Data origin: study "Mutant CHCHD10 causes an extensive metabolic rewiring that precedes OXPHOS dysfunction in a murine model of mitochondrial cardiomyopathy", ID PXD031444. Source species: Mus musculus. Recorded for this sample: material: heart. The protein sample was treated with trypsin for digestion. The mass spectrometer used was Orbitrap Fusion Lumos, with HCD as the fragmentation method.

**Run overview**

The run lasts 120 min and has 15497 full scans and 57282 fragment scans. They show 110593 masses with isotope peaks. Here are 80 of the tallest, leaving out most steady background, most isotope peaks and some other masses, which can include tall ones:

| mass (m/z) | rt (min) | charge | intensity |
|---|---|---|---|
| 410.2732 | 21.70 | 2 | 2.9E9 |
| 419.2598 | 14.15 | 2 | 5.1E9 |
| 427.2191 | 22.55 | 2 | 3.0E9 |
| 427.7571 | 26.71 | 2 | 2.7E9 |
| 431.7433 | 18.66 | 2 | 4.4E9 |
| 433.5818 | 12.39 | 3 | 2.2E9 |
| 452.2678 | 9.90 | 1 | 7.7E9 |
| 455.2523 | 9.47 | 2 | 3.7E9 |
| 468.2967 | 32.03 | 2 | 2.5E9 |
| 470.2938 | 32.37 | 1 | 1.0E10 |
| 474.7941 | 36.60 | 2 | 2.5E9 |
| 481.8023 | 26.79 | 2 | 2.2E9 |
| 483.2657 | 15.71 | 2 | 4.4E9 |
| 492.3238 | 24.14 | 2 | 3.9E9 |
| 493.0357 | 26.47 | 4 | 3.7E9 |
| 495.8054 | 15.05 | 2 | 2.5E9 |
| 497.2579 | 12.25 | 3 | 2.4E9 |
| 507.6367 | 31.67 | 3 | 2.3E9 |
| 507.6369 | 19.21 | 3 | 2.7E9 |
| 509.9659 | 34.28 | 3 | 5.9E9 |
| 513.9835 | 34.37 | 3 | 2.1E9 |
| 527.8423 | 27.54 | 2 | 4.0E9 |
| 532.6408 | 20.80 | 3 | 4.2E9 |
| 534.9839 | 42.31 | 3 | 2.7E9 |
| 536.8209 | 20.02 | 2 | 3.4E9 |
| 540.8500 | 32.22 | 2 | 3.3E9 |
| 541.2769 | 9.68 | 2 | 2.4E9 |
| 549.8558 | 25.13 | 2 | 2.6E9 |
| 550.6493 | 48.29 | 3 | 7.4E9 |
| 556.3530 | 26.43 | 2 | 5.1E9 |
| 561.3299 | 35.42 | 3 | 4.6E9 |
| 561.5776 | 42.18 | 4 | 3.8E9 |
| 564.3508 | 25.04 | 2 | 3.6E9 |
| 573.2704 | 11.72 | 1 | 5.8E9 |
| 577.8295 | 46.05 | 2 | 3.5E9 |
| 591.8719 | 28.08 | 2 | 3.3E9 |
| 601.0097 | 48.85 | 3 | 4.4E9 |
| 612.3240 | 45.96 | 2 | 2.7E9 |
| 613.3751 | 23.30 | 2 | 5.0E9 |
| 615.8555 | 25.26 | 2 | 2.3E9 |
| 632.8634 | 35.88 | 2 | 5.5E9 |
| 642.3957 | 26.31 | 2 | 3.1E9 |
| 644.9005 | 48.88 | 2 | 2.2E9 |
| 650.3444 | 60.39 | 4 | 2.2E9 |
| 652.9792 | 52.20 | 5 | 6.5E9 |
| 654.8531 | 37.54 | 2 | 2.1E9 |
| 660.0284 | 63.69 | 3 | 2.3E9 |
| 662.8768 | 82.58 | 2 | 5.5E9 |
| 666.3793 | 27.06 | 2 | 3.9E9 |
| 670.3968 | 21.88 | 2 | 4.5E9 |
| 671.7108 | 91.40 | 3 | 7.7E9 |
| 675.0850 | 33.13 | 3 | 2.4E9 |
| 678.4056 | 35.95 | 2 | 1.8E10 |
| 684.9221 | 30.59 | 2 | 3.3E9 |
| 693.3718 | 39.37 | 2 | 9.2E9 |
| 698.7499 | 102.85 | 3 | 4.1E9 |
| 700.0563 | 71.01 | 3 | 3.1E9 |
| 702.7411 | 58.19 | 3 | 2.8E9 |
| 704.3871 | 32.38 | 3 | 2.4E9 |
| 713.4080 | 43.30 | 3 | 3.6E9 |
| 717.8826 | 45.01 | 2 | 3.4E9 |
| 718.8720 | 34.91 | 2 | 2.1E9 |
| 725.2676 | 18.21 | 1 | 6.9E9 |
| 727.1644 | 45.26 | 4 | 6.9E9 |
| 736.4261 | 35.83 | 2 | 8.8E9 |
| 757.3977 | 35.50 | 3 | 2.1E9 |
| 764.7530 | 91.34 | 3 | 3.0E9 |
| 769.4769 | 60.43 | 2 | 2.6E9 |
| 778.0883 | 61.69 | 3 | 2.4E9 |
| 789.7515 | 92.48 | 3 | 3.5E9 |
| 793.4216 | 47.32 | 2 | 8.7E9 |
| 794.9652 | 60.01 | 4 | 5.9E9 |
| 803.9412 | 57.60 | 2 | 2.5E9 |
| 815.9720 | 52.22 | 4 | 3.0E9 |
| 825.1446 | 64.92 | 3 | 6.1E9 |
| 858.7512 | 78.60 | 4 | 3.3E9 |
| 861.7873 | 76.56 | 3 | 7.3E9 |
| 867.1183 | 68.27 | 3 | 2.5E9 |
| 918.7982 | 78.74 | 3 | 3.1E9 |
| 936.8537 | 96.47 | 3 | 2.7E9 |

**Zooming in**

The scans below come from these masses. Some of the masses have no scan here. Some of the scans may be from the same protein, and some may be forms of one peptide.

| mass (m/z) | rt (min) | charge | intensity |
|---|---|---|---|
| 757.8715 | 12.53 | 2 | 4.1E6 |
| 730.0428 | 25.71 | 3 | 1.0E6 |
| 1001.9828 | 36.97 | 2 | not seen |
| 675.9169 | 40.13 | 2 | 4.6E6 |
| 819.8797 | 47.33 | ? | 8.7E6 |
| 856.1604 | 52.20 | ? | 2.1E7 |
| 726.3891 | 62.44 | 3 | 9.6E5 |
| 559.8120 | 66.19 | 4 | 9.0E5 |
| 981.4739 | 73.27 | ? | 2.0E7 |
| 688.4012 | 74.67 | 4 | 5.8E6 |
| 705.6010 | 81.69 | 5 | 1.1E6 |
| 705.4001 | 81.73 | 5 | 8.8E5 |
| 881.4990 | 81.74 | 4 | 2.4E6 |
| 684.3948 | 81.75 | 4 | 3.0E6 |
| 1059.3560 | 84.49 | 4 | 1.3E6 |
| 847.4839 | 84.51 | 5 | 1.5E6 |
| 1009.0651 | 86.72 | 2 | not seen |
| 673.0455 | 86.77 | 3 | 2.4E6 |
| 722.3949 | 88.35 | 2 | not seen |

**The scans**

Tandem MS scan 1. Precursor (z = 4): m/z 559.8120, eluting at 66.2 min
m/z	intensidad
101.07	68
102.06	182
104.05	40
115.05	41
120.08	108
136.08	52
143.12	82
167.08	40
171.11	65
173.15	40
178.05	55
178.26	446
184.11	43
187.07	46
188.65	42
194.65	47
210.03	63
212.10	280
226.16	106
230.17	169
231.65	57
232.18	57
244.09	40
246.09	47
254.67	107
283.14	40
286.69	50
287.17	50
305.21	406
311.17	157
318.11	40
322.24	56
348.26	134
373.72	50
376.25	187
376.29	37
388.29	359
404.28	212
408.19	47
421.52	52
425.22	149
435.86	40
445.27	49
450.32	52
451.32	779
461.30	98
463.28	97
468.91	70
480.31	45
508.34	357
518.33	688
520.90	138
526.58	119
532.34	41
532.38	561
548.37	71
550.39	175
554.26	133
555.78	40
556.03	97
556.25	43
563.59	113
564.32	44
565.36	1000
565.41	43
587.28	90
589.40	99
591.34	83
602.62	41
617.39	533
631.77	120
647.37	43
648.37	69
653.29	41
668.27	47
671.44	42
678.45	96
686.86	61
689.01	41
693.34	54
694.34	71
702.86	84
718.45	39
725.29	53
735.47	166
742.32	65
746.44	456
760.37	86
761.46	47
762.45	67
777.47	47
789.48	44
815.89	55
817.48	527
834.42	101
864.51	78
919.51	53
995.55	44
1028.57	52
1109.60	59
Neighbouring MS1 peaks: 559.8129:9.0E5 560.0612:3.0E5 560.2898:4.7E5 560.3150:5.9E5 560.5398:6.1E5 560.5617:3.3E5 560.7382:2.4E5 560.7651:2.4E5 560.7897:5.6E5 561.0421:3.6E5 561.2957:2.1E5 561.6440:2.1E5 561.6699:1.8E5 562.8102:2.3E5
Suggested sequence: (tmtpro)-VNVEAPNVNMEGLGGK(tmtpro)
Certainty: near certain, 99%
From: AHNAK nucleoprotein (Ahnak, E9Q616)
Fragment ions:
* 451.32 = y1
* 226.16 = y1 2+
* 508.34 = y2
* 254.67 = y2 2+
* 565.36 = y3
* 678.45 = y4
* 735.47 = y5
* 864.51 = y6
* 995.55 = y7
* 1109.60 = y8
* 404.28 = b1
* 518.33 = b2
* 617.39 = b3
* 746.44 = b4
* 817.48 = b5
* 1028.57 = b7
* 718.45 = y5-NH3
* 376.29 = a1
* 589.40 = a3
* 789.48 = a5
* 115.05 = GG internal
* 143.12 = GL-CO internal
* 171.11 = GL internal
* 184.11 = PN-CO internal
* 187.07 = EG internal
* 212.10 = PN internal
* 246.09 = NM internal
* 283.14 = APN internal
* 311.17 = PNV internal
* 318.11 = MEG internal
* 425.22 = PNVN internal
* 556.25 = PNVNM internal
* 102.06 = imm(E)
* 104.05 = imm(M)
* 305.21 = tag ion

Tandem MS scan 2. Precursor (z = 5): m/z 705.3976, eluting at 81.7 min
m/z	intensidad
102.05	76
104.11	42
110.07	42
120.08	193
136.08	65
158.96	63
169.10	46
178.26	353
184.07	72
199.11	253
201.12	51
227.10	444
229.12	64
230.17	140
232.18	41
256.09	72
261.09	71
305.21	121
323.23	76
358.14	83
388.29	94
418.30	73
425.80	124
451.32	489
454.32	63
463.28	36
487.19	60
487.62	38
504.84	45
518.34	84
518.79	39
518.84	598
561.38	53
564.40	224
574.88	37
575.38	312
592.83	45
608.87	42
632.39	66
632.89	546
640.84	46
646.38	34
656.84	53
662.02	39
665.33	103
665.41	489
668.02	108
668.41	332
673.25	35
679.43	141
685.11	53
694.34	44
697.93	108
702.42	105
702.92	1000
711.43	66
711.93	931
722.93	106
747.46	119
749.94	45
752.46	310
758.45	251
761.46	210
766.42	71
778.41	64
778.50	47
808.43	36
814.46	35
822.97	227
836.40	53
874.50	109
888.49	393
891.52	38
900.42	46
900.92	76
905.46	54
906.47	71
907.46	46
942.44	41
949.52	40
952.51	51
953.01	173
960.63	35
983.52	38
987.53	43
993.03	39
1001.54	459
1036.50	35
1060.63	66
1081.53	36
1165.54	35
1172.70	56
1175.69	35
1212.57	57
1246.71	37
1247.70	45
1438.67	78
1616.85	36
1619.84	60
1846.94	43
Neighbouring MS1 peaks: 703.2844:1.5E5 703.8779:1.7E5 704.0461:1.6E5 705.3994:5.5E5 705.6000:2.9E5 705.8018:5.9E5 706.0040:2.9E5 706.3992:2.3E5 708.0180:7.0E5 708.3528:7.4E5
Suggested sequence: (tmtpro)-LK(tmtpro)GEIDASVPEMEADLRGPQVDIK(tmtpro)
Certainty: near certain, 99%
From: AHNAK nucleoprotein (Ahnak, E9Q616)
Fragment ions:
* 451.32 = y1
* 564.40 = y2
* 679.43 = y3
* 778.50 = y4
* 1060.63 = y7
* 608.87 = y8 2+
* 665.41 = y9 2+
* 722.93 = y10 2+
* 758.45 = y11 2+
* 822.97 = y12 2+
* 888.49 = y13 2+
* 953.01 = y14 2+
* 1001.54 = y15 2+
* 668.02 = y15 3+
* 418.30 = b1
* 425.80 = b2 2+
* 454.32 = b3 2+
* 518.84 = b4 2+
* 575.38 = b5 2+
* 632.89 = b6 2+
* 668.41 = b7 2+
* 711.93 = b8 2+
* 761.46 = b9 2+
* 874.50 = b11 2+
* 749.94 = y11-NH3 2+
* 814.46 = y12-NH3 2+
* 993.03 = y15-NH3 2+
* 702.92 = b8-H2O 2+
* 752.46 = b9-H2O 2+
* 199.11 = PE-CO internal
* 201.12 = ID-CO internal
* 227.10 = PE internal
* 229.12 = ID internal
* 261.09 = EM internal
* 358.14 = PEM internal
* 487.19 = PEME internal
* 673.25 = PEMEAD internal
* 102.05 = imm(E)
* 305.21 = tag ion

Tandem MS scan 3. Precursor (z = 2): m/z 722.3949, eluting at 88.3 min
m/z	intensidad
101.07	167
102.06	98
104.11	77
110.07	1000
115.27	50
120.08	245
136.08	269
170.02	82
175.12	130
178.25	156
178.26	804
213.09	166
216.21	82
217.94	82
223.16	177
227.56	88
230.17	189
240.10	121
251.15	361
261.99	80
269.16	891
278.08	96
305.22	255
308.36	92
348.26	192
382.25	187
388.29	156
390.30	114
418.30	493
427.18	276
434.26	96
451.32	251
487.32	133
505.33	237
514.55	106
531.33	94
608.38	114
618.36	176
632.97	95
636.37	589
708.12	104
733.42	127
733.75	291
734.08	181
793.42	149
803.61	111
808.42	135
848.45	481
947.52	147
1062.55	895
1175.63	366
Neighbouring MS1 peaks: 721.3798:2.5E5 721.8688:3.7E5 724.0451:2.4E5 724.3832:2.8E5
Suggested sequence: (tmtpro)-ISMPDVDLHI
Certainty: toss-up, 50%
Also possible: (tmtpro)-ISMPDVDLHL (toss-up, 50%)
From: AHNAK nucleoprotein (Ahnak, E9Q616)
Fragment ions (top candidate):
* 269.16 = y2
* 382.25 = y3
* 808.42 = y7
* 418.30 = b1
* 505.33 = b2
* 636.37 = b3
* 733.42 = b4
* 848.45 = b5
* 947.52 = b6
* 1062.55 = b7
* 1175.63 = b8
* 251.15 = y2-H2O
* 487.32 = b2-H2O
* 618.36 = b3-H2O
* 390.30 = a1
* 608.38 = a3
* 213.09 = PD internal
* 427.18 = PDVD internal
* 110.07 = imm(H)
* 305.22 = tag ion

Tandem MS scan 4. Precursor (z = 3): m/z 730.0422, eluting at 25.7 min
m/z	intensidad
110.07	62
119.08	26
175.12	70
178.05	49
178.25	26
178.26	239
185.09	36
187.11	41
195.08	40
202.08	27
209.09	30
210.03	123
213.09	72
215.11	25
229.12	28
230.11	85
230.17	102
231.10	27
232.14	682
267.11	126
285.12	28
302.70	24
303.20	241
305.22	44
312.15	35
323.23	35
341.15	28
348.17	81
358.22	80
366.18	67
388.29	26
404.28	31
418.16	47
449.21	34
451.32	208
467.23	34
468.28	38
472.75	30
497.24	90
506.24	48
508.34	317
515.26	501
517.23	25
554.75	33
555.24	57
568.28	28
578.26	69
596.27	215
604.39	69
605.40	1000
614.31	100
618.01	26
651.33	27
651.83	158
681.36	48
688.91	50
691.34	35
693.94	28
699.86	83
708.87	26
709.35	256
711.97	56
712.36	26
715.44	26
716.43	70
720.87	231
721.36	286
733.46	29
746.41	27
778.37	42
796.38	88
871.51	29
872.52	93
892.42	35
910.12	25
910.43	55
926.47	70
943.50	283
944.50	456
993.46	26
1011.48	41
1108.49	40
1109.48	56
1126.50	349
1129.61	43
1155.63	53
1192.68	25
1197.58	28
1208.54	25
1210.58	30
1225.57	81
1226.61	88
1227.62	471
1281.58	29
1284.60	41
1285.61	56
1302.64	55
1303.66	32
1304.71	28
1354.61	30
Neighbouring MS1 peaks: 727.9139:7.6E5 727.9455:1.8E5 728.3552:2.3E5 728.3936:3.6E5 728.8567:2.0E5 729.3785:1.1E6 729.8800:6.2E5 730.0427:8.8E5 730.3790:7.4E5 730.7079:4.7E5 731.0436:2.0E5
Suggested sequence: HEVTEISNTDVETQPGK(tmtpro)
Certainty: near certain, 99%
From: AHNAK nucleoprotein (Ahnak, E9Q616)
Fragment ions:
* 451.32 = y1
* 508.34 = y2
* 605.40 = y3
* 303.20 = y3 2+
* 733.46 = y4
* 267.11 = b2
* 366.18 = b3
* 467.23 = b4
* 596.27 = b5
* 709.35 = b6
* 796.38 = b7
* 910.43 = b8
* 1011.48 = b9
* 506.24 = b9 2+
* 1126.50 = b10
* 1225.57 = b11
* 1354.61 = b12
* 715.44 = y4-H2O
* 716.43 = y4-NH3
* 348.17 = b3-H2O
* 449.21 = b4-H2O
* 578.26 = b5-H2O
* 691.34 = b6-H2O
* 778.37 = b7-H2O
* 892.42 = b8-H2O
* 993.46 = b9-H2O
* 1108.49 = b10-H2O
* 1109.48 = b10-NH3
* 554.75 = b10-H2O 2+
* 555.24 = b10-NH3 2+
* 1208.54 = b11-NH3
* 568.28 = a5
* 681.36 = a6
* 1197.58 = a11
* 418.16 = SNTD internal
* 110.07 = imm(H)
* 305.22 = tag ion

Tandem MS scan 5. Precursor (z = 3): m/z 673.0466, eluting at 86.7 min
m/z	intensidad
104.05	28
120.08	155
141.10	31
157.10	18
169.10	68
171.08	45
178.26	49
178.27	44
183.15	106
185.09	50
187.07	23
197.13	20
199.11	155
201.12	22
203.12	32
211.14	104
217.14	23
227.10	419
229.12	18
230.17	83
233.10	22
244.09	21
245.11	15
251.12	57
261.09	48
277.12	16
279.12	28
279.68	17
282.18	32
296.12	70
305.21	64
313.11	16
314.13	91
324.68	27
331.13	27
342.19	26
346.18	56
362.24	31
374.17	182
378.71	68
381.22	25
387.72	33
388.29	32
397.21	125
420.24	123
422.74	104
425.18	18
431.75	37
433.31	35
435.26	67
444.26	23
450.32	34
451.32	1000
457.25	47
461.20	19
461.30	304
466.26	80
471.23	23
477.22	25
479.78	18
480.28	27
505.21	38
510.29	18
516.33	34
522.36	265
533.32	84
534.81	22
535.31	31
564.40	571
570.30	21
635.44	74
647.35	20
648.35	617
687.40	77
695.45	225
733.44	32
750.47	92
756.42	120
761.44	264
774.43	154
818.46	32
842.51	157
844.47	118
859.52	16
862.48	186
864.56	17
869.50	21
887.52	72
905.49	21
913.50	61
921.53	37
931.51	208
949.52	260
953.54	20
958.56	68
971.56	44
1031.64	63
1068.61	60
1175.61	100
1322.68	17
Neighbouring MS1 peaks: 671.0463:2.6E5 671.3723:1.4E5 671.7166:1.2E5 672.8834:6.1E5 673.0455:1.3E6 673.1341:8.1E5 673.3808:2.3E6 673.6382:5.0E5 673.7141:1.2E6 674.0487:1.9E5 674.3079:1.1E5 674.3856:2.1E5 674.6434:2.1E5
Suggested sequence: (tmtpro)-DIDITSPEFMIK(tmtpro)
Certainty: near certain, 99%
From: AHNAK nucleoprotein (Ahnak, E9Q616)
Fragment ions:
* 451.32 = y1
* 564.40 = y2
* 695.45 = y3
* 842.51 = y4
* 971.56 = y5
* 1068.61 = y6
* 534.81 = y6 2+
* 420.24 = b1
* 533.32 = b2
* 648.35 = b3
* 761.44 = b4
* 862.48 = b5
* 949.52 = b6
* 1175.61 = b8
* 1322.68 = b9
* 433.31 = y1-H2O
* 953.54 = y5-H2O
* 844.47 = b5-H2O
* 931.51 = b6-H2O
* 733.44 = a4
* 921.53 = a6
* 157.10 = SP-CO internal
* 185.09 = SP internal
* 199.11 = PE-CO internal
* 201.12 = ID-CO internal
* 227.10 = PE internal
* 229.12 = ID internal
* 251.12 = FM-CO internal
* 277.12 = EF internal
* 279.12 = FM internal
* 296.12 = SPE-H2O internal
* 314.13 = SPE internal
* 374.17 = PEF internal
* 461.20 = SPEF internal
* 505.21 = PEFM internal
* 104.05 = imm(M)
* 120.08 = imm(F)
* 305.21 = tag ion
Probable co-eluting peptide: (tmtpro)-GVPESLASGEGAGAGLPALDLAK(tmtpro)/4 at m/z 672.88, with b2 461.30, y2 522.36, y3 635.44, b4 687.40, y4 750.47, b5 774.43, b6 887.52, b7 958.56, y7 1031.64

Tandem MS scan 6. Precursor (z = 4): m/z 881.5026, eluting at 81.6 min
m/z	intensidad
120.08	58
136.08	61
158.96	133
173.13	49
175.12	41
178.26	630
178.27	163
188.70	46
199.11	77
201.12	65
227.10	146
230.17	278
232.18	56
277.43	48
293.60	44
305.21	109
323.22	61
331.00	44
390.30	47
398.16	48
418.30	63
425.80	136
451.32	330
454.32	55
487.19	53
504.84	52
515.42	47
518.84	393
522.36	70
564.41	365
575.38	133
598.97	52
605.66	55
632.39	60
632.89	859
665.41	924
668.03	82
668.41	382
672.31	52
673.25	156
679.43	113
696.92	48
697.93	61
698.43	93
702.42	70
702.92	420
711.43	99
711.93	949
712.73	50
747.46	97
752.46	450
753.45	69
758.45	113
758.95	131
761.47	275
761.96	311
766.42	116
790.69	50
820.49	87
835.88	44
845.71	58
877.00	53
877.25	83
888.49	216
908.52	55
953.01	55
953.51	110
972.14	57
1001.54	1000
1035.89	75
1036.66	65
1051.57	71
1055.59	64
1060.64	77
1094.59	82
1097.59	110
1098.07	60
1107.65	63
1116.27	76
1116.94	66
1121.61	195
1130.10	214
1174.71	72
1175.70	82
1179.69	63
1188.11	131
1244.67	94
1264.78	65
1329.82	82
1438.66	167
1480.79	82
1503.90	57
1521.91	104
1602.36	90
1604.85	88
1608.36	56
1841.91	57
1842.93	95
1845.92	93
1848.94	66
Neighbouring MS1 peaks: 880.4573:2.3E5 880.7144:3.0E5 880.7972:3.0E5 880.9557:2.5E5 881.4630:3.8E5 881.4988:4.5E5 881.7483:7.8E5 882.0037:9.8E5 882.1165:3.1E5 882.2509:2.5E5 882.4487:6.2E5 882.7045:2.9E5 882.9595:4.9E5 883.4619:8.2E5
Same neutral mass as scan 2, in a different charge state and at about the same time. Recurring here: that scan's y3, y7, y9 2+, y11 2+, y13 2+, y14 2+, y15 2+ and y15 3+.
Suggested sequence: (tmtpro)-LK(tmtpro)GEIDASVPEMEADLRGPQVDIK(tmtpro)
Certainty: near certain, 99%
From: AHNAK nucleoprotein (Ahnak, E9Q616)
Fragment ions:
* 451.32 = y1
* 564.41 = y2
* 679.43 = y3
* 1060.64 = y7
* 1329.82 = y9
* 665.41 = y9 2+
* 758.45 = y11 2+
* 888.49 = y13 2+
* 953.01 = y14 2+
* 1001.54 = y15 2+
* 668.03 = y15 3+
* 1094.59 = y17 2+
* 1130.10 = y18 2+
* 1035.89 = y23 3+
* 418.30 = b1
* 425.80 = b2 2+
* 454.32 = b3 2+
* 1036.66 = b4
* 518.84 = b4 2+
* 575.38 = b5 2+
* 1264.78 = b6
* 632.89 = b6 2+
* 668.41 = b7 2+
* 711.93 = b8 2+
* 1521.91 = b9
* 761.47 = b9 2+
* 1097.59 = b15 2+
* 702.92 = b8-H2O 2+
* 1503.90 = b9-H2O
* 752.46 = b9-H2O 2+
* 390.30 = a1
* 877.00 = precursor-H2O 4+
* 877.25 = precursor-NH3 4+
* 199.11 = PE-CO internal
* 227.10 = PE internal
* 487.19 = PEME internal
* 673.25 = PEMEAD internal
* 305.21 = tag ion
* 758.95 = y11 2+ M+1
* 761.96 = b9 2+ M+1
* 953.51 = y14 2+ M+1

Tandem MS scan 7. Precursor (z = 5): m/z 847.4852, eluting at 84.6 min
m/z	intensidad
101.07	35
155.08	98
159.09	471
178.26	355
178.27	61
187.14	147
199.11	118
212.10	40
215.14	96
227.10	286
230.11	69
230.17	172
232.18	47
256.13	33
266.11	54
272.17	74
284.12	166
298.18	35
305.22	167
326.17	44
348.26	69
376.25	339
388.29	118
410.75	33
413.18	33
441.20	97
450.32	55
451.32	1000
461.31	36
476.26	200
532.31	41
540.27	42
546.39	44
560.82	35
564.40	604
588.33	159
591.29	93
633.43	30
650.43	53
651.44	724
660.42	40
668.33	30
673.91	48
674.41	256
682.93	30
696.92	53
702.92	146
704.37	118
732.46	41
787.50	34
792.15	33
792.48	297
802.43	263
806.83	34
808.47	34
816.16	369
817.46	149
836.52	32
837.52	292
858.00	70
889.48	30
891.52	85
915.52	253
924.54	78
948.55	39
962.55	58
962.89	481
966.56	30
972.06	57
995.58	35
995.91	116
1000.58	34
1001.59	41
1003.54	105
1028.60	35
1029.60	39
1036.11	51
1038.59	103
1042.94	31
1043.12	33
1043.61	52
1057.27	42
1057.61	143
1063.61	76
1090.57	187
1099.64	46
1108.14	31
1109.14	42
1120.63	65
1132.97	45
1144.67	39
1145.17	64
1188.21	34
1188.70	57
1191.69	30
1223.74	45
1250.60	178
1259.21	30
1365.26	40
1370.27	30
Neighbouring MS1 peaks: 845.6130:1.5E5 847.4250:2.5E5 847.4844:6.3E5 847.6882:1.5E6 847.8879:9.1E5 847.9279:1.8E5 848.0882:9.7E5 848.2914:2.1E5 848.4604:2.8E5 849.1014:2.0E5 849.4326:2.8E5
Suggested sequence: (tmtpro)-APDVDIK(tmtpro)GPNVDIK(tmtpro)APEVDVQGPEWSLK(tmtpro)
Certainty: near certain, 99%
From: AHNAK nucleoprotein (Ahnak, E9Q616)
Fragment ions:
* 451.32 = y1
* 564.40 = y2
* 651.44 = y3
* 837.52 = y4
* 966.56 = y5
* 1063.61 = y6
* 532.31 = y6 2+
* 1120.63 = y7
* 560.82 = y7 2+
* 1144.67 = y23 3+
* 376.25 = b1
* 588.33 = b3
* 802.43 = b5
* 915.52 = b6
* 674.41 = b7 2+
* 702.92 = b8 2+
* 808.47 = b10 2+
* 858.00 = b11 2+
* 972.06 = b13 2+
* 1188.21 = b14 2+
* 792.48 = b14 3+
* 816.16 = b15 3+
* 891.52 = b17 3+
* 924.54 = b18 3+
* 962.89 = b19 3+
* 995.91 = b20 3+
* 1038.59 = b21 3+
* 1057.61 = b22 3+
* 1132.97 = b24 3+
* 546.39 = y2-H2O
* 633.43 = y3-H2O
* 410.75 = y4-NH3 2+
* 948.55 = y5-H2O
* 348.26 = a1
* 155.08 = GP internal
* 199.11 = PE-CO internal
* 212.10 = PN internal
* 227.10 = PE internal
* 266.11 = GPE-H2O internal
* 284.12 = GPE internal
* 326.17 = PEV internal
* 413.18 = PEW internal
* 441.20 = PEVD internal
* 540.27 = PDVDI internal
* 668.33 = PEVDVQ internal
* 732.46 = DIK(tmtpro)A internal
* 101.07 = imm(Q)
* 159.09 = imm(W)
* 305.22 = tag ion
* 1188.70 = b14 2+ M+1

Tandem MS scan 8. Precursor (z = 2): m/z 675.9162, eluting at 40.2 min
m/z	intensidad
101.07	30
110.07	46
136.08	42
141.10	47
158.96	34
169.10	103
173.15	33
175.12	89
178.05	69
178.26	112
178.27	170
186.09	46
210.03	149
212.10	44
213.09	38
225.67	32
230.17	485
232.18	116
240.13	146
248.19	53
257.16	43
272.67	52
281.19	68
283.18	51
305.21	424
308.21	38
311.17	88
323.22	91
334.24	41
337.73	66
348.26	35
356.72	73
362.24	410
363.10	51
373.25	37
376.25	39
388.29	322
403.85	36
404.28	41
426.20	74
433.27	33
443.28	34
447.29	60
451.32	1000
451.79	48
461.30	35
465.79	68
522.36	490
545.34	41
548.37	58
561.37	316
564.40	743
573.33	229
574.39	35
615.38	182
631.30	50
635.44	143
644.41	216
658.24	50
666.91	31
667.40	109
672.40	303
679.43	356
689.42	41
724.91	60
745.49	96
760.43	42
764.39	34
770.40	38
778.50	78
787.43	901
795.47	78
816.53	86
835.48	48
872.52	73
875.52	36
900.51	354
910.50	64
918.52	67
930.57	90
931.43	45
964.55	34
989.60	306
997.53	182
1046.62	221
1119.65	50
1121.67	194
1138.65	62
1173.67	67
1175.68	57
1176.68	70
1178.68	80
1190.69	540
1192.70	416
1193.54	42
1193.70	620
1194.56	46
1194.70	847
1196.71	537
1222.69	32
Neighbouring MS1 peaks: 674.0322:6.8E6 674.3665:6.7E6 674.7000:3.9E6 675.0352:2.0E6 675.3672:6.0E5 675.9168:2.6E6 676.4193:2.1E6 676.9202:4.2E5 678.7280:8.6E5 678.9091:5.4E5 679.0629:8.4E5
Suggested sequence: (tmtpro)-GPNVDIK(tmtpro)
Certainty: very likely, 95%
From: AHNAK nucleoprotein (Ahnak, E9Q616)
Fragment ions:
* 451.32 = y1
* 564.40 = y2
* 679.43 = y3
* 778.50 = y4
* 989.60 = y6
* 362.24 = b1
* 573.33 = b3
* 672.40 = b4
* 787.43 = b5
* 900.51 = b6
* 875.52 = y5-NH3
* 770.40 = b5-NH3
* 334.24 = a1
* 545.34 = a3
* 644.41 = a4
* 872.52 = a6
* 666.91 = precursor-H2O 2+
* 667.40 = precursor-NH3 2+
* 311.17 = PNV internal
* 426.20 = PNVD internal
* 305.21 = tag ion

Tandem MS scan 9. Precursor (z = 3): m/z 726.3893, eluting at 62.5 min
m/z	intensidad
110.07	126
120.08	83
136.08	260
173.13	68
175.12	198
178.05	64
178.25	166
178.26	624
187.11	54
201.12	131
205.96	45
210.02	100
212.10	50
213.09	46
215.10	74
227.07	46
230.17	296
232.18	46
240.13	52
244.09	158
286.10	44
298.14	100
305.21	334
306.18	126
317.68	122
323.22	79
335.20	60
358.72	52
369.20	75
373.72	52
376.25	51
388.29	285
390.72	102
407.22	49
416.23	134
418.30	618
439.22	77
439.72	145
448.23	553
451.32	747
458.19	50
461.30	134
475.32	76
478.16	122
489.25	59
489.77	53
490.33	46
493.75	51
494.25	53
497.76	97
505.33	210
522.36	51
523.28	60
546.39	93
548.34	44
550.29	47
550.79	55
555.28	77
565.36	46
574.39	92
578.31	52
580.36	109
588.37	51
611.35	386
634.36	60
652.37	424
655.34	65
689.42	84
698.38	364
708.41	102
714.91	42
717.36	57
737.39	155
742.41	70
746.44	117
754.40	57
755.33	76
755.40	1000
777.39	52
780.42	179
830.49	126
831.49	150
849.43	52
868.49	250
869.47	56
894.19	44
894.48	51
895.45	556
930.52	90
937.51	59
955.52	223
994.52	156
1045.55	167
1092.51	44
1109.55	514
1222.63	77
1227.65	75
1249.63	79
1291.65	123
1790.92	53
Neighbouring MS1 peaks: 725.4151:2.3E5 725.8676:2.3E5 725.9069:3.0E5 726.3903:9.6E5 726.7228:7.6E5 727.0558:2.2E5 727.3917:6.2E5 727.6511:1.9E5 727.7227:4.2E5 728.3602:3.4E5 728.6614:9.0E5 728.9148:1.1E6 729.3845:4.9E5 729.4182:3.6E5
Suggested sequence: (tmtpro)-ISM(ox)QDVDLSLGSC(cam)K(tmtpro)
Certainty: near certain, 99%
From: AHNAK nucleoprotein (Ahnak, E9Q616)
Fragment ions:
* 451.32 = y1
* 611.35 = y2
* 306.18 = y2 2+
* 698.38 = y3
* 755.40 = y4
* 868.49 = y5
* 955.52 = y6
* 418.30 = b1
* 505.33 = b2
* 652.37 = b3
* 780.42 = b4
* 895.45 = b5
* 994.52 = b6
* 1109.55 = b7
* 1222.63 = b8
* 737.39 = y4-H2O
* 369.20 = y4-H2O 2+
* 937.51 = y6-H2O
* 754.40 = y11-H2O 2+
* 588.37 = b3-CH4SO
* 634.36 = b3-H2O
* 930.52 = b6-CH4SO
* 1045.55 = b7-CH4SO
* 1092.51 = b7-NH3
* 1291.65 = b9-H2O
* 173.13 = LS-CO internal
* 187.11 = DV-CO internal
* 201.12 = LS internal
* 215.10 = DV internal
* 244.09 = QD internal
* 458.19 = QDVD internal
* 478.16 = SM(ox)QD internal
* 305.21 = tag ion

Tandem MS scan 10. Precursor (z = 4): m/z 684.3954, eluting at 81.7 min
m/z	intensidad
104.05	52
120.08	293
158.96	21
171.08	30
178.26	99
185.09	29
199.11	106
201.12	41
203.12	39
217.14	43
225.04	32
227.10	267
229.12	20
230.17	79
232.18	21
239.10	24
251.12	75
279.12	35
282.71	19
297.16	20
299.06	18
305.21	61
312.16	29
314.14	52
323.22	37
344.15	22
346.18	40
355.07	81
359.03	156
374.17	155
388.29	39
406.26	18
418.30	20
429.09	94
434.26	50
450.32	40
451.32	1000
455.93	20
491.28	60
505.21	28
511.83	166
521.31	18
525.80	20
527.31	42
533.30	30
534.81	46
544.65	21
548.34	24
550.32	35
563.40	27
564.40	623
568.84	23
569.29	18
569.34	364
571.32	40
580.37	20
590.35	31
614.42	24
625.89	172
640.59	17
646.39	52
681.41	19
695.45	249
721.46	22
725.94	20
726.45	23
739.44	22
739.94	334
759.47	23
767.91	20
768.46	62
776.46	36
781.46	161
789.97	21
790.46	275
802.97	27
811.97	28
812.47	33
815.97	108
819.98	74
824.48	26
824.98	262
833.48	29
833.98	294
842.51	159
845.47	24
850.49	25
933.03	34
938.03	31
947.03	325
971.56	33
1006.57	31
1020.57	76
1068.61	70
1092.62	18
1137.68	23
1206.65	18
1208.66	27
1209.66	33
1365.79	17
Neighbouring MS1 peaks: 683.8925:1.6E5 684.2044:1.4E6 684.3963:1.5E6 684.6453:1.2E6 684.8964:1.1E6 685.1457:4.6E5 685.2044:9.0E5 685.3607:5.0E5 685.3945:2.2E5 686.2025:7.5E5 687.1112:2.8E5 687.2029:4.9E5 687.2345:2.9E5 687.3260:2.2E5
Relative to scan 5, this peptide measures about 717.43 Da heavier. Shared peaks include that scan's y1, y2, y3, y4, y5, y6 and y6 2+. Shifted by that mass: that scan's b1 to 1137.68 (b5 here), b3 to 1365.79 (b7 here).
Suggested sequence: (tmtpro)-EGVK(tmtpro)DIDITSPEFMIK(tmtpro)
Certainty: near certain, 99%
From: AHNAK nucleoprotein (Ahnak, E9Q616)
Fragment ions:
* 451.32 = y1
* 564.40 = y2
* 282.71 = y2 2+
* 695.45 = y3
* 842.51 = y4
* 971.56 = y5
* 1068.61 = y6
* 534.81 = y6 2+
* 434.26 = b1
* 491.28 = b2
* 590.35 = b3
* 511.83 = b4 2+
* 1137.68 = b5
* 569.34 = b5 2+
* 625.89 = b6 2+
* 1365.79 = b7
* 739.94 = b8 2+
* 790.46 = b9 2+
* 833.98 = b10 2+
* 947.03 = b12 2+
* 1020.57 = b13 2+
* 525.80 = y6-H2O 2+
* 781.46 = b9-H2O 2+
* 824.98 = b10-H2O 2+
* 938.03 = b12-H2O 2+
* 406.26 = a1
* 185.09 = SP internal
* 199.11 = PE-CO internal
* 201.12 = DI-CO internal
* 227.10 = PE internal
* 229.12 = DI internal
* 251.12 = FM-CO internal
* 279.12 = FM internal
* 314.14 = SPE internal
* 344.15 = DID internal
* 374.17 = PEF internal
* 505.21 = PEFM internal
* 548.34 = K(tmtpro)D internal
* 104.05 = imm(M)
* 120.08 = imm(F)
* 305.21 = tag ion

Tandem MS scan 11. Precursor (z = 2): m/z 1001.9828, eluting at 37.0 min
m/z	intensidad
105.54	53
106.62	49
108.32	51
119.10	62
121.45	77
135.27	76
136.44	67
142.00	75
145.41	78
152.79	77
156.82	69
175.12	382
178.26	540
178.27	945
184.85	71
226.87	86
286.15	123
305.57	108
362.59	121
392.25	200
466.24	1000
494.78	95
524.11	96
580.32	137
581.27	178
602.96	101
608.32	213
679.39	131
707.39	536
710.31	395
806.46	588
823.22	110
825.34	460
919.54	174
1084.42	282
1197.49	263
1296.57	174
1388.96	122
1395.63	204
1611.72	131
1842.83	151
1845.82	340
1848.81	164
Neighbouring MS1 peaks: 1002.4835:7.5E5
Suggested sequence: (tmtpro)-SSEVVLSGDDEDYQR
Certainty: near certain, 99%
From: AHNAK nucleoprotein (Ahnak, E9Q616)
Fragment ions:
* 175.12 = y1
* 466.24 = y3
* 581.27 = y4
* 710.31 = y5
* 825.34 = y6
* 1084.42 = y9
* 1197.49 = y10
* 1296.57 = y11
* 1395.63 = y12
* 1611.72 = y14
* 392.25 = b1
* 608.32 = b3
* 707.39 = b4
* 806.46 = b5
* 919.54 = b6
* 286.15 = y2-NH3
* 580.32 = a3
* 679.39 = a4

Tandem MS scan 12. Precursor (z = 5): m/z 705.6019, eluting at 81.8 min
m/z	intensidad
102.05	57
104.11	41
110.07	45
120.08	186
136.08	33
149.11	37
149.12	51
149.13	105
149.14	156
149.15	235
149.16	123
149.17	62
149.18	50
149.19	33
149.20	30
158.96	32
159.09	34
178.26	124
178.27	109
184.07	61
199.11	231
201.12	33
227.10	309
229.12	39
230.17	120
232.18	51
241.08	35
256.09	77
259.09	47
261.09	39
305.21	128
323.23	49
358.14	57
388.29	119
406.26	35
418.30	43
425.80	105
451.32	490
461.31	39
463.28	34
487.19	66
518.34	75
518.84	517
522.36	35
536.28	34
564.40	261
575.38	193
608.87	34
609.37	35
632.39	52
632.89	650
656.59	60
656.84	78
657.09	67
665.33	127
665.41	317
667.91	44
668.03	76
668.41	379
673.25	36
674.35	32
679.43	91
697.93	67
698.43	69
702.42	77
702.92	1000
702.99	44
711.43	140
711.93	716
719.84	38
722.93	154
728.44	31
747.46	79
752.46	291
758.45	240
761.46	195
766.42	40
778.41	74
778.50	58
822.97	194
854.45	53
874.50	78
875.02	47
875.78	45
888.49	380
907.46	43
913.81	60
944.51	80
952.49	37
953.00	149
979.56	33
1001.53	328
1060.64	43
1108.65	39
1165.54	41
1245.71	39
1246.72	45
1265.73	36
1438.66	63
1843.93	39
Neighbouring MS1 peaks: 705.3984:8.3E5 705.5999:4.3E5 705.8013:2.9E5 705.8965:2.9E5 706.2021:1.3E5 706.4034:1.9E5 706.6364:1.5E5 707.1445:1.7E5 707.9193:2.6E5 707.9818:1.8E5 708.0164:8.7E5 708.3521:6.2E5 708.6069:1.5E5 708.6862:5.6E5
Suggested sequence: (tmtpro)-LK(tmtpro)GEIDASVPEMEADLRGPQVDIK(tmtpro) at M+1
Certainty: near certain, 99%
From: AHNAK nucleoprotein (Ahnak, E9Q616)
Fragment ions:
* 451.32 = y1
* 564.40 = y2
* 679.43 = y3
* 778.50 = y4
* 1060.64 = y7
* 608.87 = y8 2+
* 665.41 = y9 2+
* 722.93 = y10 2+
* 758.45 = y11 2+
* 822.97 = y12 2+
* 888.49 = y13 2+
* 953.00 = y14 2+
* 1001.53 = y15 2+
* 668.03 = y15 3+
* 418.30 = b1
* 425.80 = b2 2+
* 518.84 = b4 2+
* 575.38 = b5 2+
* 632.89 = b6 2+
* 668.41 = b7 2+
* 711.93 = b8 2+
* 761.46 = b9 2+
* 874.50 = b11 2+
* 702.92 = b8-H2O 2+
* 752.46 = b9-H2O 2+
* 199.11 = PE-CO internal
* 201.12 = ID-CO internal
* 227.10 = PE internal
* 229.12 = ID internal
* 261.09 = EM internal
* 358.14 = PEM internal
* 487.19 = PEME internal
* 673.25 = PEMEAD internal
* 102.05 = imm(E)
* 305.21 = tag ion
* 609.37 = y8 2+ M+1

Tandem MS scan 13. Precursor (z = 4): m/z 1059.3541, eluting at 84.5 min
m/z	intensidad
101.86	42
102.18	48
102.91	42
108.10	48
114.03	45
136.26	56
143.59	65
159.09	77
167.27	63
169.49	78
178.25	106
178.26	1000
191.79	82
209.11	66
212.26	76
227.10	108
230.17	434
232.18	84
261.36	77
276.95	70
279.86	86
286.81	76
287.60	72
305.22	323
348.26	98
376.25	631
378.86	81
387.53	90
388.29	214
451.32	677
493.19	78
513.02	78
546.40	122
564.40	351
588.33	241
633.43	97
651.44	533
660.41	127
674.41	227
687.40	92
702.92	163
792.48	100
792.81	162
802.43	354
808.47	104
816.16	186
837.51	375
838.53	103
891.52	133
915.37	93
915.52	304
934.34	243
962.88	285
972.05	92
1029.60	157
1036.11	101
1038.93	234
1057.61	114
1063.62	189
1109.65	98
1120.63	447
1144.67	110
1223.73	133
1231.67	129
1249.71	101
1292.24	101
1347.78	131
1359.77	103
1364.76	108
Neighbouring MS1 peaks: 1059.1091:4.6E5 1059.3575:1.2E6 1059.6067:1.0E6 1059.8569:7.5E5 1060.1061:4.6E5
Suggested sequence: (tmtpro)-APDVDIK(tmtpro)GPNVDIK(tmtpro)APEVDVQGPEWSLK(tmtpro) at M+1
Certainty: very likely, 95%
From: AHNAK nucleoprotein (Ahnak, E9Q616)
Fragment ions:
* 451.32 = y1
* 564.40 = y2
* 651.44 = y3
* 837.51 = y4
* 1063.62 = y6
* 1120.63 = y7
* 1347.78 = y9
* 1144.67 = y23 3+
* 376.25 = b1
* 588.33 = b3
* 687.40 = b4
* 802.43 = b5
* 915.52 = b6
* 674.41 = b7 2+
* 702.92 = b8 2+
* 808.47 = b10 2+
* 972.05 = b13 2+
* 792.48 = b14 3+
* 1223.73 = b15 2+
* 816.16 = b15 3+
* 891.52 = b17 3+
* 962.88 = b19 3+
* 1057.61 = b22 3+
* 546.40 = y2-H2O
* 633.43 = y3-H2O
* 1231.67 = y8-NH3
* 348.26 = a1
* 227.10 = PE internal
* 159.09 = imm(W)
* 305.22 = tag ion
* 792.81 = b14 3+ M+1

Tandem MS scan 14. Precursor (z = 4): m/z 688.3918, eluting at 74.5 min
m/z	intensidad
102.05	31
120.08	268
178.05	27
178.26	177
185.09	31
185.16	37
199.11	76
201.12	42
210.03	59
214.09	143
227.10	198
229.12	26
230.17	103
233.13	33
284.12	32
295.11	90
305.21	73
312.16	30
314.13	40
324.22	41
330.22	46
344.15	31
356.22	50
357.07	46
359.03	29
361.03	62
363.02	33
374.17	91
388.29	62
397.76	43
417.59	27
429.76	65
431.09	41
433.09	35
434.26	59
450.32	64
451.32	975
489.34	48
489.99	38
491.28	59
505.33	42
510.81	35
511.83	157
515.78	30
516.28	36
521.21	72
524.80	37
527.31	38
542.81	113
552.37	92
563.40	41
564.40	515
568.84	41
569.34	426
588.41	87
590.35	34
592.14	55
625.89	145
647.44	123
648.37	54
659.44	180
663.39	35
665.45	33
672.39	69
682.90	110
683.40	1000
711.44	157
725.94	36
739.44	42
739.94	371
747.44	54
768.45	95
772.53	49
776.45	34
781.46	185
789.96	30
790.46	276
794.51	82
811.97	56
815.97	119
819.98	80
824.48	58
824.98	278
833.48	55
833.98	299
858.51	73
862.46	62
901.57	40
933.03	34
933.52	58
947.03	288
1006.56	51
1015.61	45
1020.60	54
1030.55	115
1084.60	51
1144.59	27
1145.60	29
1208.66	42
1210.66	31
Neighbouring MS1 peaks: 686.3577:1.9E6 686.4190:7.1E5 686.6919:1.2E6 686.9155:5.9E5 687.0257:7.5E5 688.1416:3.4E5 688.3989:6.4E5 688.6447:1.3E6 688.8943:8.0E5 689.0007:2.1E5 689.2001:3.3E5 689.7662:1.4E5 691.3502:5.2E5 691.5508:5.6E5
Against scan 10, this peptide measures about 15.99 Da heavier. Recurring here: scan 10's b5 2+, b6 2+, b8 2+, b9 2+, b10 2+, b12 2+, y1 and y2. Shifted by that mass, divided by the ion's charge: scan 10's y3 to 711.44, y4 to 858.51, y6 to 1084.60, y6 2+ to 542.81.
Suggested sequence: (tmtpro)-EGVK(tmtpro)DIDITSPEFM(ox)IK(tmtpro)
Certainty: near certain, 99%
From: AHNAK nucleoprotein (Ahnak, E9Q616)
Fragment ions:
* 451.32 = y1
* 564.40 = y2
* 711.44 = y3
* 356.22 = y3 2+
* 858.51 = y4
* 429.76 = y4 2+
* 1084.60 = y6
* 542.81 = y6 2+
* 434.26 = b1
* 491.28 = b2
* 590.35 = b3
* 511.83 = b4 2+
* 569.34 = b5 2+
* 625.89 = b6 2+
* 683.40 = b7 2+
* 739.94 = b8 2+
* 790.46 = b9 2+
* 833.98 = b10 2+
* 947.03 = b12 2+
* 647.44 = y3-CH4SO
* 324.22 = y3-CH4SO 2+
* 794.51 = y4-CH4SO
* 397.76 = y4-CH4SO 2+
* 510.81 = y6-CH4SO 2+
* 781.46 = b9-H2O 2+
* 824.98 = b10-H2O 2+
* 672.39 = precursor-CH4SO 4+
* 185.09 = SP internal
* 199.11 = PE-CO internal
* 201.12 = DI-CO internal
* 227.10 = PE internal
* 229.12 = DI internal
* 295.11 = FM(ox) internal
* 314.13 = SPE internal
* 344.15 = DID internal
* 374.17 = PEF internal
* 521.21 = PEFM(ox) internal
* 776.45 = K(tmtpro)DID internal
* 102.05 = imm(E)
* 120.08 = imm(F)
* 305.21 = tag ion

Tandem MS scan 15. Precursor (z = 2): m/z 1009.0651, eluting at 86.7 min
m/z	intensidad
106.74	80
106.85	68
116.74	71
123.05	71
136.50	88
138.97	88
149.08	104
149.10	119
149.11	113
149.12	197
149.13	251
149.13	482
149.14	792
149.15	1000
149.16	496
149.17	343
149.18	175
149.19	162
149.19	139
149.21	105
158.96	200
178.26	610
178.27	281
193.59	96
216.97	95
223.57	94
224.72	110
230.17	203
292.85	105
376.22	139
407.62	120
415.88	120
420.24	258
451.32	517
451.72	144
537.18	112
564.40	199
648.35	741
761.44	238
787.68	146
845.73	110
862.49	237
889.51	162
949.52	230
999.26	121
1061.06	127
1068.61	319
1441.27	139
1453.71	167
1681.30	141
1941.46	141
Same neutral mass as scan 5, at another charge and at about the same time. Recurring here: that scan's b1, b3, b4, b5, b6, y1, y2 and y6.
Suggested sequence: (tmtpro)-DIDITSPEFMIK(tmtpro)
Certainty: near certain, 99%
From: AHNAK nucleoprotein (Ahnak, E9Q616)
Fragment ions:
* 451.32 = y1
* 564.40 = y2
* 1068.61 = y6
* 420.24 = b1
* 648.35 = b3
* 761.44 = b4
* 862.49 = b5
* 949.52 = b6
* 1453.71 = b10

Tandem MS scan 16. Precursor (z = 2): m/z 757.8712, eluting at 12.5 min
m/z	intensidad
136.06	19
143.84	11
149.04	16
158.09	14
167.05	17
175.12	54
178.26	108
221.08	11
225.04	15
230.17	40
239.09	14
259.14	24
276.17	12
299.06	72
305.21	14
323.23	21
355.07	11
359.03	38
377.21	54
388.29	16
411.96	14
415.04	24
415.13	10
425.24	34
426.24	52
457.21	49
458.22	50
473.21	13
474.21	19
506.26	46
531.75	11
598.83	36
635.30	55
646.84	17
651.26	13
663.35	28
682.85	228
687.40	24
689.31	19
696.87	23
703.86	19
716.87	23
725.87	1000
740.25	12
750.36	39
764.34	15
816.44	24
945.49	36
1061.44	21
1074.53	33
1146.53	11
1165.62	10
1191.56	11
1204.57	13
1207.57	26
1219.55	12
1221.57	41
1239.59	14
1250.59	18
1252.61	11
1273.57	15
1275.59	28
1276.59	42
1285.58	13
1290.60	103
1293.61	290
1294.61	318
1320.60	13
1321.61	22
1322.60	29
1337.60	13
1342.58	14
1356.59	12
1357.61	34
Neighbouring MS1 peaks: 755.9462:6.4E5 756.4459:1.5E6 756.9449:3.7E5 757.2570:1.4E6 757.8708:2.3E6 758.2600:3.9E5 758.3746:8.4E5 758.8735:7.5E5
Suggested sequence: (ac)-M(ox)EK(tmtpro)EEETTR
Certainty: very likely, 90%
From: AHNAK nucleoprotein (Ahnak, E9Q616)
Fragment ions:
* 175.12 = y1
* 276.17 = y2
* 377.21 = y3
* 506.26 = y4
* 635.30 = y5
* 764.34 = y6
* 598.83 = y7 2+
* 663.35 = y8 2+
* 158.09 = y1-NH3
* 259.14 = y2-NH3
* 687.40 = b3-CH4SO
* 816.44 = b4-CH4SO
* 945.49 = b5-CH4SO
* 1074.53 = b6-CH4SO
* 1221.57 = b7-H2O
* 1322.60 = b8-H2O
* 725.87 = precursor-CH4SO 2+
* 305.21 = tag ion

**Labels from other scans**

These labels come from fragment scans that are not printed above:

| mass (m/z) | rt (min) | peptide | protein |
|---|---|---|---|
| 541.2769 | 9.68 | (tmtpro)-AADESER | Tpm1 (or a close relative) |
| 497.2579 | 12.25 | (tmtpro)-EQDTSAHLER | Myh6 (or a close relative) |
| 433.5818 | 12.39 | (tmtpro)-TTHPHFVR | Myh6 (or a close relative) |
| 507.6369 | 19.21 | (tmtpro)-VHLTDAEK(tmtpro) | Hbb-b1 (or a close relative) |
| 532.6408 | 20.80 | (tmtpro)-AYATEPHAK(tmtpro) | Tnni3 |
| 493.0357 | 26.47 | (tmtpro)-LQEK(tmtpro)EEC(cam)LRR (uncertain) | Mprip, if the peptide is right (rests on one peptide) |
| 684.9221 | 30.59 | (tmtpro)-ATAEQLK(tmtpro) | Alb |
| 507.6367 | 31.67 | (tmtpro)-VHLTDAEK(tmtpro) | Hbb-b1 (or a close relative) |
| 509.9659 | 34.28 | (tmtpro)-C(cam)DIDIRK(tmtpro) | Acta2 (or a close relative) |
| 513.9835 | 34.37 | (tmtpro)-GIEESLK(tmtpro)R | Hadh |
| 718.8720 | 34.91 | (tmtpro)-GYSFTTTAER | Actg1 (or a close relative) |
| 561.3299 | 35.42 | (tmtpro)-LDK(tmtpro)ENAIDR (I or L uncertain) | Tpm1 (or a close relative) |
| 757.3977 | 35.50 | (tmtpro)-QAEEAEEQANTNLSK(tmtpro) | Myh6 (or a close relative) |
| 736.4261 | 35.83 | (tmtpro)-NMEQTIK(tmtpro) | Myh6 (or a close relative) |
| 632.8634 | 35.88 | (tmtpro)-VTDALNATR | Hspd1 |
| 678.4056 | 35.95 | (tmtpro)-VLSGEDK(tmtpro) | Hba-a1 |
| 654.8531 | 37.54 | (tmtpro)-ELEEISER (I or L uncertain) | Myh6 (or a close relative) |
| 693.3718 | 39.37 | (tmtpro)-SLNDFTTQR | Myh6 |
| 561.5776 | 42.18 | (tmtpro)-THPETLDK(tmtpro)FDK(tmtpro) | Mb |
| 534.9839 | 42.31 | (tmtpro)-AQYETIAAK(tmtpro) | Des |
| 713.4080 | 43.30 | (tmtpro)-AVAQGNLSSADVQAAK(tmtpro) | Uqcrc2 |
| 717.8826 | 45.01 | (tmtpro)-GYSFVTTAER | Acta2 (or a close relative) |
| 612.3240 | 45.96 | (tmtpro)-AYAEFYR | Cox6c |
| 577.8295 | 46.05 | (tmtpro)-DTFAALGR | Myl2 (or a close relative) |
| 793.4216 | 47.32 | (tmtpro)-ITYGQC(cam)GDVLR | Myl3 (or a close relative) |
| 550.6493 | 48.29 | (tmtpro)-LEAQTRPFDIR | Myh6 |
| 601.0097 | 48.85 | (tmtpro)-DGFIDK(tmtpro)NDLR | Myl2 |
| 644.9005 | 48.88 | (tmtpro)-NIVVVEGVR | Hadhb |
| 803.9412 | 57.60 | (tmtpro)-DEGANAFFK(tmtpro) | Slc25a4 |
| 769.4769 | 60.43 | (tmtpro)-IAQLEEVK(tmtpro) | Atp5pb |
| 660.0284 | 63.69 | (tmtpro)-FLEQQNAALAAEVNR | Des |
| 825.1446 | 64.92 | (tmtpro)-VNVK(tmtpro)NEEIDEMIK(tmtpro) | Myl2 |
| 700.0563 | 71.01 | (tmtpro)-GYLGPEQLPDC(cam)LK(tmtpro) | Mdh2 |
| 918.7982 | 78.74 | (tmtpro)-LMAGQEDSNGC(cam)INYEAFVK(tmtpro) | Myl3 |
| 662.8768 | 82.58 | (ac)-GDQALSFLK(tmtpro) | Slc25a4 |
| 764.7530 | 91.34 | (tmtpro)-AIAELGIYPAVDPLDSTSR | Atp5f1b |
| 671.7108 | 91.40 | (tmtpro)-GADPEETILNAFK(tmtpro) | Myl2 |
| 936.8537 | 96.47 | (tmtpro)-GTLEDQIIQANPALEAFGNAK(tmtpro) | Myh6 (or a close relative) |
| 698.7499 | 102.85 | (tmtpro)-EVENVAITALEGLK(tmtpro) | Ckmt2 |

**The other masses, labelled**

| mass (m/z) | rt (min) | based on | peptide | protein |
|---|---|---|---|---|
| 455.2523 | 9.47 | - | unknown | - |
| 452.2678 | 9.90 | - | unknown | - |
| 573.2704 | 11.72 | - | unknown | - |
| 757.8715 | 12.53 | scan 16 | (ac)-M(ox)EK(tmtpro)EEETTR | Ahnak |
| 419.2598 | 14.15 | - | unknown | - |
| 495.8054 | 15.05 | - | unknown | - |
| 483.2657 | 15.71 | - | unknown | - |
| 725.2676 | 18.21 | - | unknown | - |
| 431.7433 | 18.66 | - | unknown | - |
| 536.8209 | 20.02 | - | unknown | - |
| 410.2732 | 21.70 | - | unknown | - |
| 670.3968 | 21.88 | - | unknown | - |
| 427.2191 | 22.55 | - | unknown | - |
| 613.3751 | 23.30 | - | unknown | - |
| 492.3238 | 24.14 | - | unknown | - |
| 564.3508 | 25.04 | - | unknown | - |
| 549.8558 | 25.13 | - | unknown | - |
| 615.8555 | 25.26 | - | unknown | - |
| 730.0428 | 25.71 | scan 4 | HEVTEISNTDVETQPGK(tmtpro) | Ahnak |
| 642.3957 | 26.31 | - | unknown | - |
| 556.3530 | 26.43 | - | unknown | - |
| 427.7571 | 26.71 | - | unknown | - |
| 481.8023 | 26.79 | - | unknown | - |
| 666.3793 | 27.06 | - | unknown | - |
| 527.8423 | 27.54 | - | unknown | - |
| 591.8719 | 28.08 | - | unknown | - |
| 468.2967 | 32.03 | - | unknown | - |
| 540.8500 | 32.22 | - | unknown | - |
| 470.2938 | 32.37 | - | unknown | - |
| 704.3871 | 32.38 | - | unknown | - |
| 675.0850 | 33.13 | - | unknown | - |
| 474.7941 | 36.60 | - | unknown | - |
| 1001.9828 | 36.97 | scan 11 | (tmtpro)-SSEVVLSGDDEDYQR | Ahnak |
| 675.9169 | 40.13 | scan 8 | (tmtpro)-GPNVDIK(tmtpro) | Ahnak |
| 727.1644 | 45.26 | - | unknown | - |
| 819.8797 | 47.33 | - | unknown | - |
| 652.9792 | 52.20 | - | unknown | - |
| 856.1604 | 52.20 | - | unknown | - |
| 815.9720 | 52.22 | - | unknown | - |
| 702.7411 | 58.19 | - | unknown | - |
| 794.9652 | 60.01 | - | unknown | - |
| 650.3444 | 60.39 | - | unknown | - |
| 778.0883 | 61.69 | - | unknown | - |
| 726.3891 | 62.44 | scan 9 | (tmtpro)-ISM(ox)QDVDLSLGSC(cam)K(tmtpro) | Ahnak |
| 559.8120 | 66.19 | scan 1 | (tmtpro)-VNVEAPNVNMEGLGGK(tmtpro) | Ahnak |
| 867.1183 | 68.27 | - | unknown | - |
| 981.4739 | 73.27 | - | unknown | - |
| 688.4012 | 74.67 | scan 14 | (tmtpro)-EGVK(tmtpro)DIDITSPEFM(ox)IK(tmtpro) | Ahnak |
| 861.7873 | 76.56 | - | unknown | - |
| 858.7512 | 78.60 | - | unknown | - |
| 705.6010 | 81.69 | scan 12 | (tmtpro)-LK(tmtpro)GEIDASVPEMEADLRGPQVDIK(tmtpro) at M+1 | Ahnak |
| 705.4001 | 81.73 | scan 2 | (tmtpro)-LK(tmtpro)GEIDASVPEMEADLRGPQVDIK(tmtpro) | Ahnak |
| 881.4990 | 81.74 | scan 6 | (tmtpro)-LK(tmtpro)GEIDASVPEMEADLRGPQVDIK(tmtpro) | Ahnak |
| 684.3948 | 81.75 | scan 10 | (tmtpro)-EGVK(tmtpro)DIDITSPEFMIK(tmtpro) | Ahnak |
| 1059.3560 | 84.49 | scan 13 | (tmtpro)-APDVDIK(tmtpro)GPNVDIK(tmtpro)APEVDVQGPEWSLK(tmtpro) at M+1 | Ahnak |
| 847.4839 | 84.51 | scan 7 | (tmtpro)-APDVDIK(tmtpro)GPNVDIK(tmtpro)APEVDVQGPEWSLK(tmtpro) | Ahnak |
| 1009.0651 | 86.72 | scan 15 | (tmtpro)-DIDITSPEFMIK(tmtpro) | Ahnak |
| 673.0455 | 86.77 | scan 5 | (tmtpro)-DIDITSPEFMIK(tmtpro) | Ahnak |
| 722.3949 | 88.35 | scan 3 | (tmtpro)-ISMPDVDLHI (I or L uncertain) | Ahnak |
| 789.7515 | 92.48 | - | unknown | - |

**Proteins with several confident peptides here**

- Scans 1, 2, 3, 4, 5, 6, 7, 8, 9, 10, 11, 12, 13, 14, 15 and 16: 11 peptides of AHNAK nucleoprotein (Ahnak, E9Q616). These scans cover residues 1-9, 110-124, 169-184, 188-204, 506-519, 665-680, 698-707, 1097-1124 and 1907-1930 of its 5656 residues.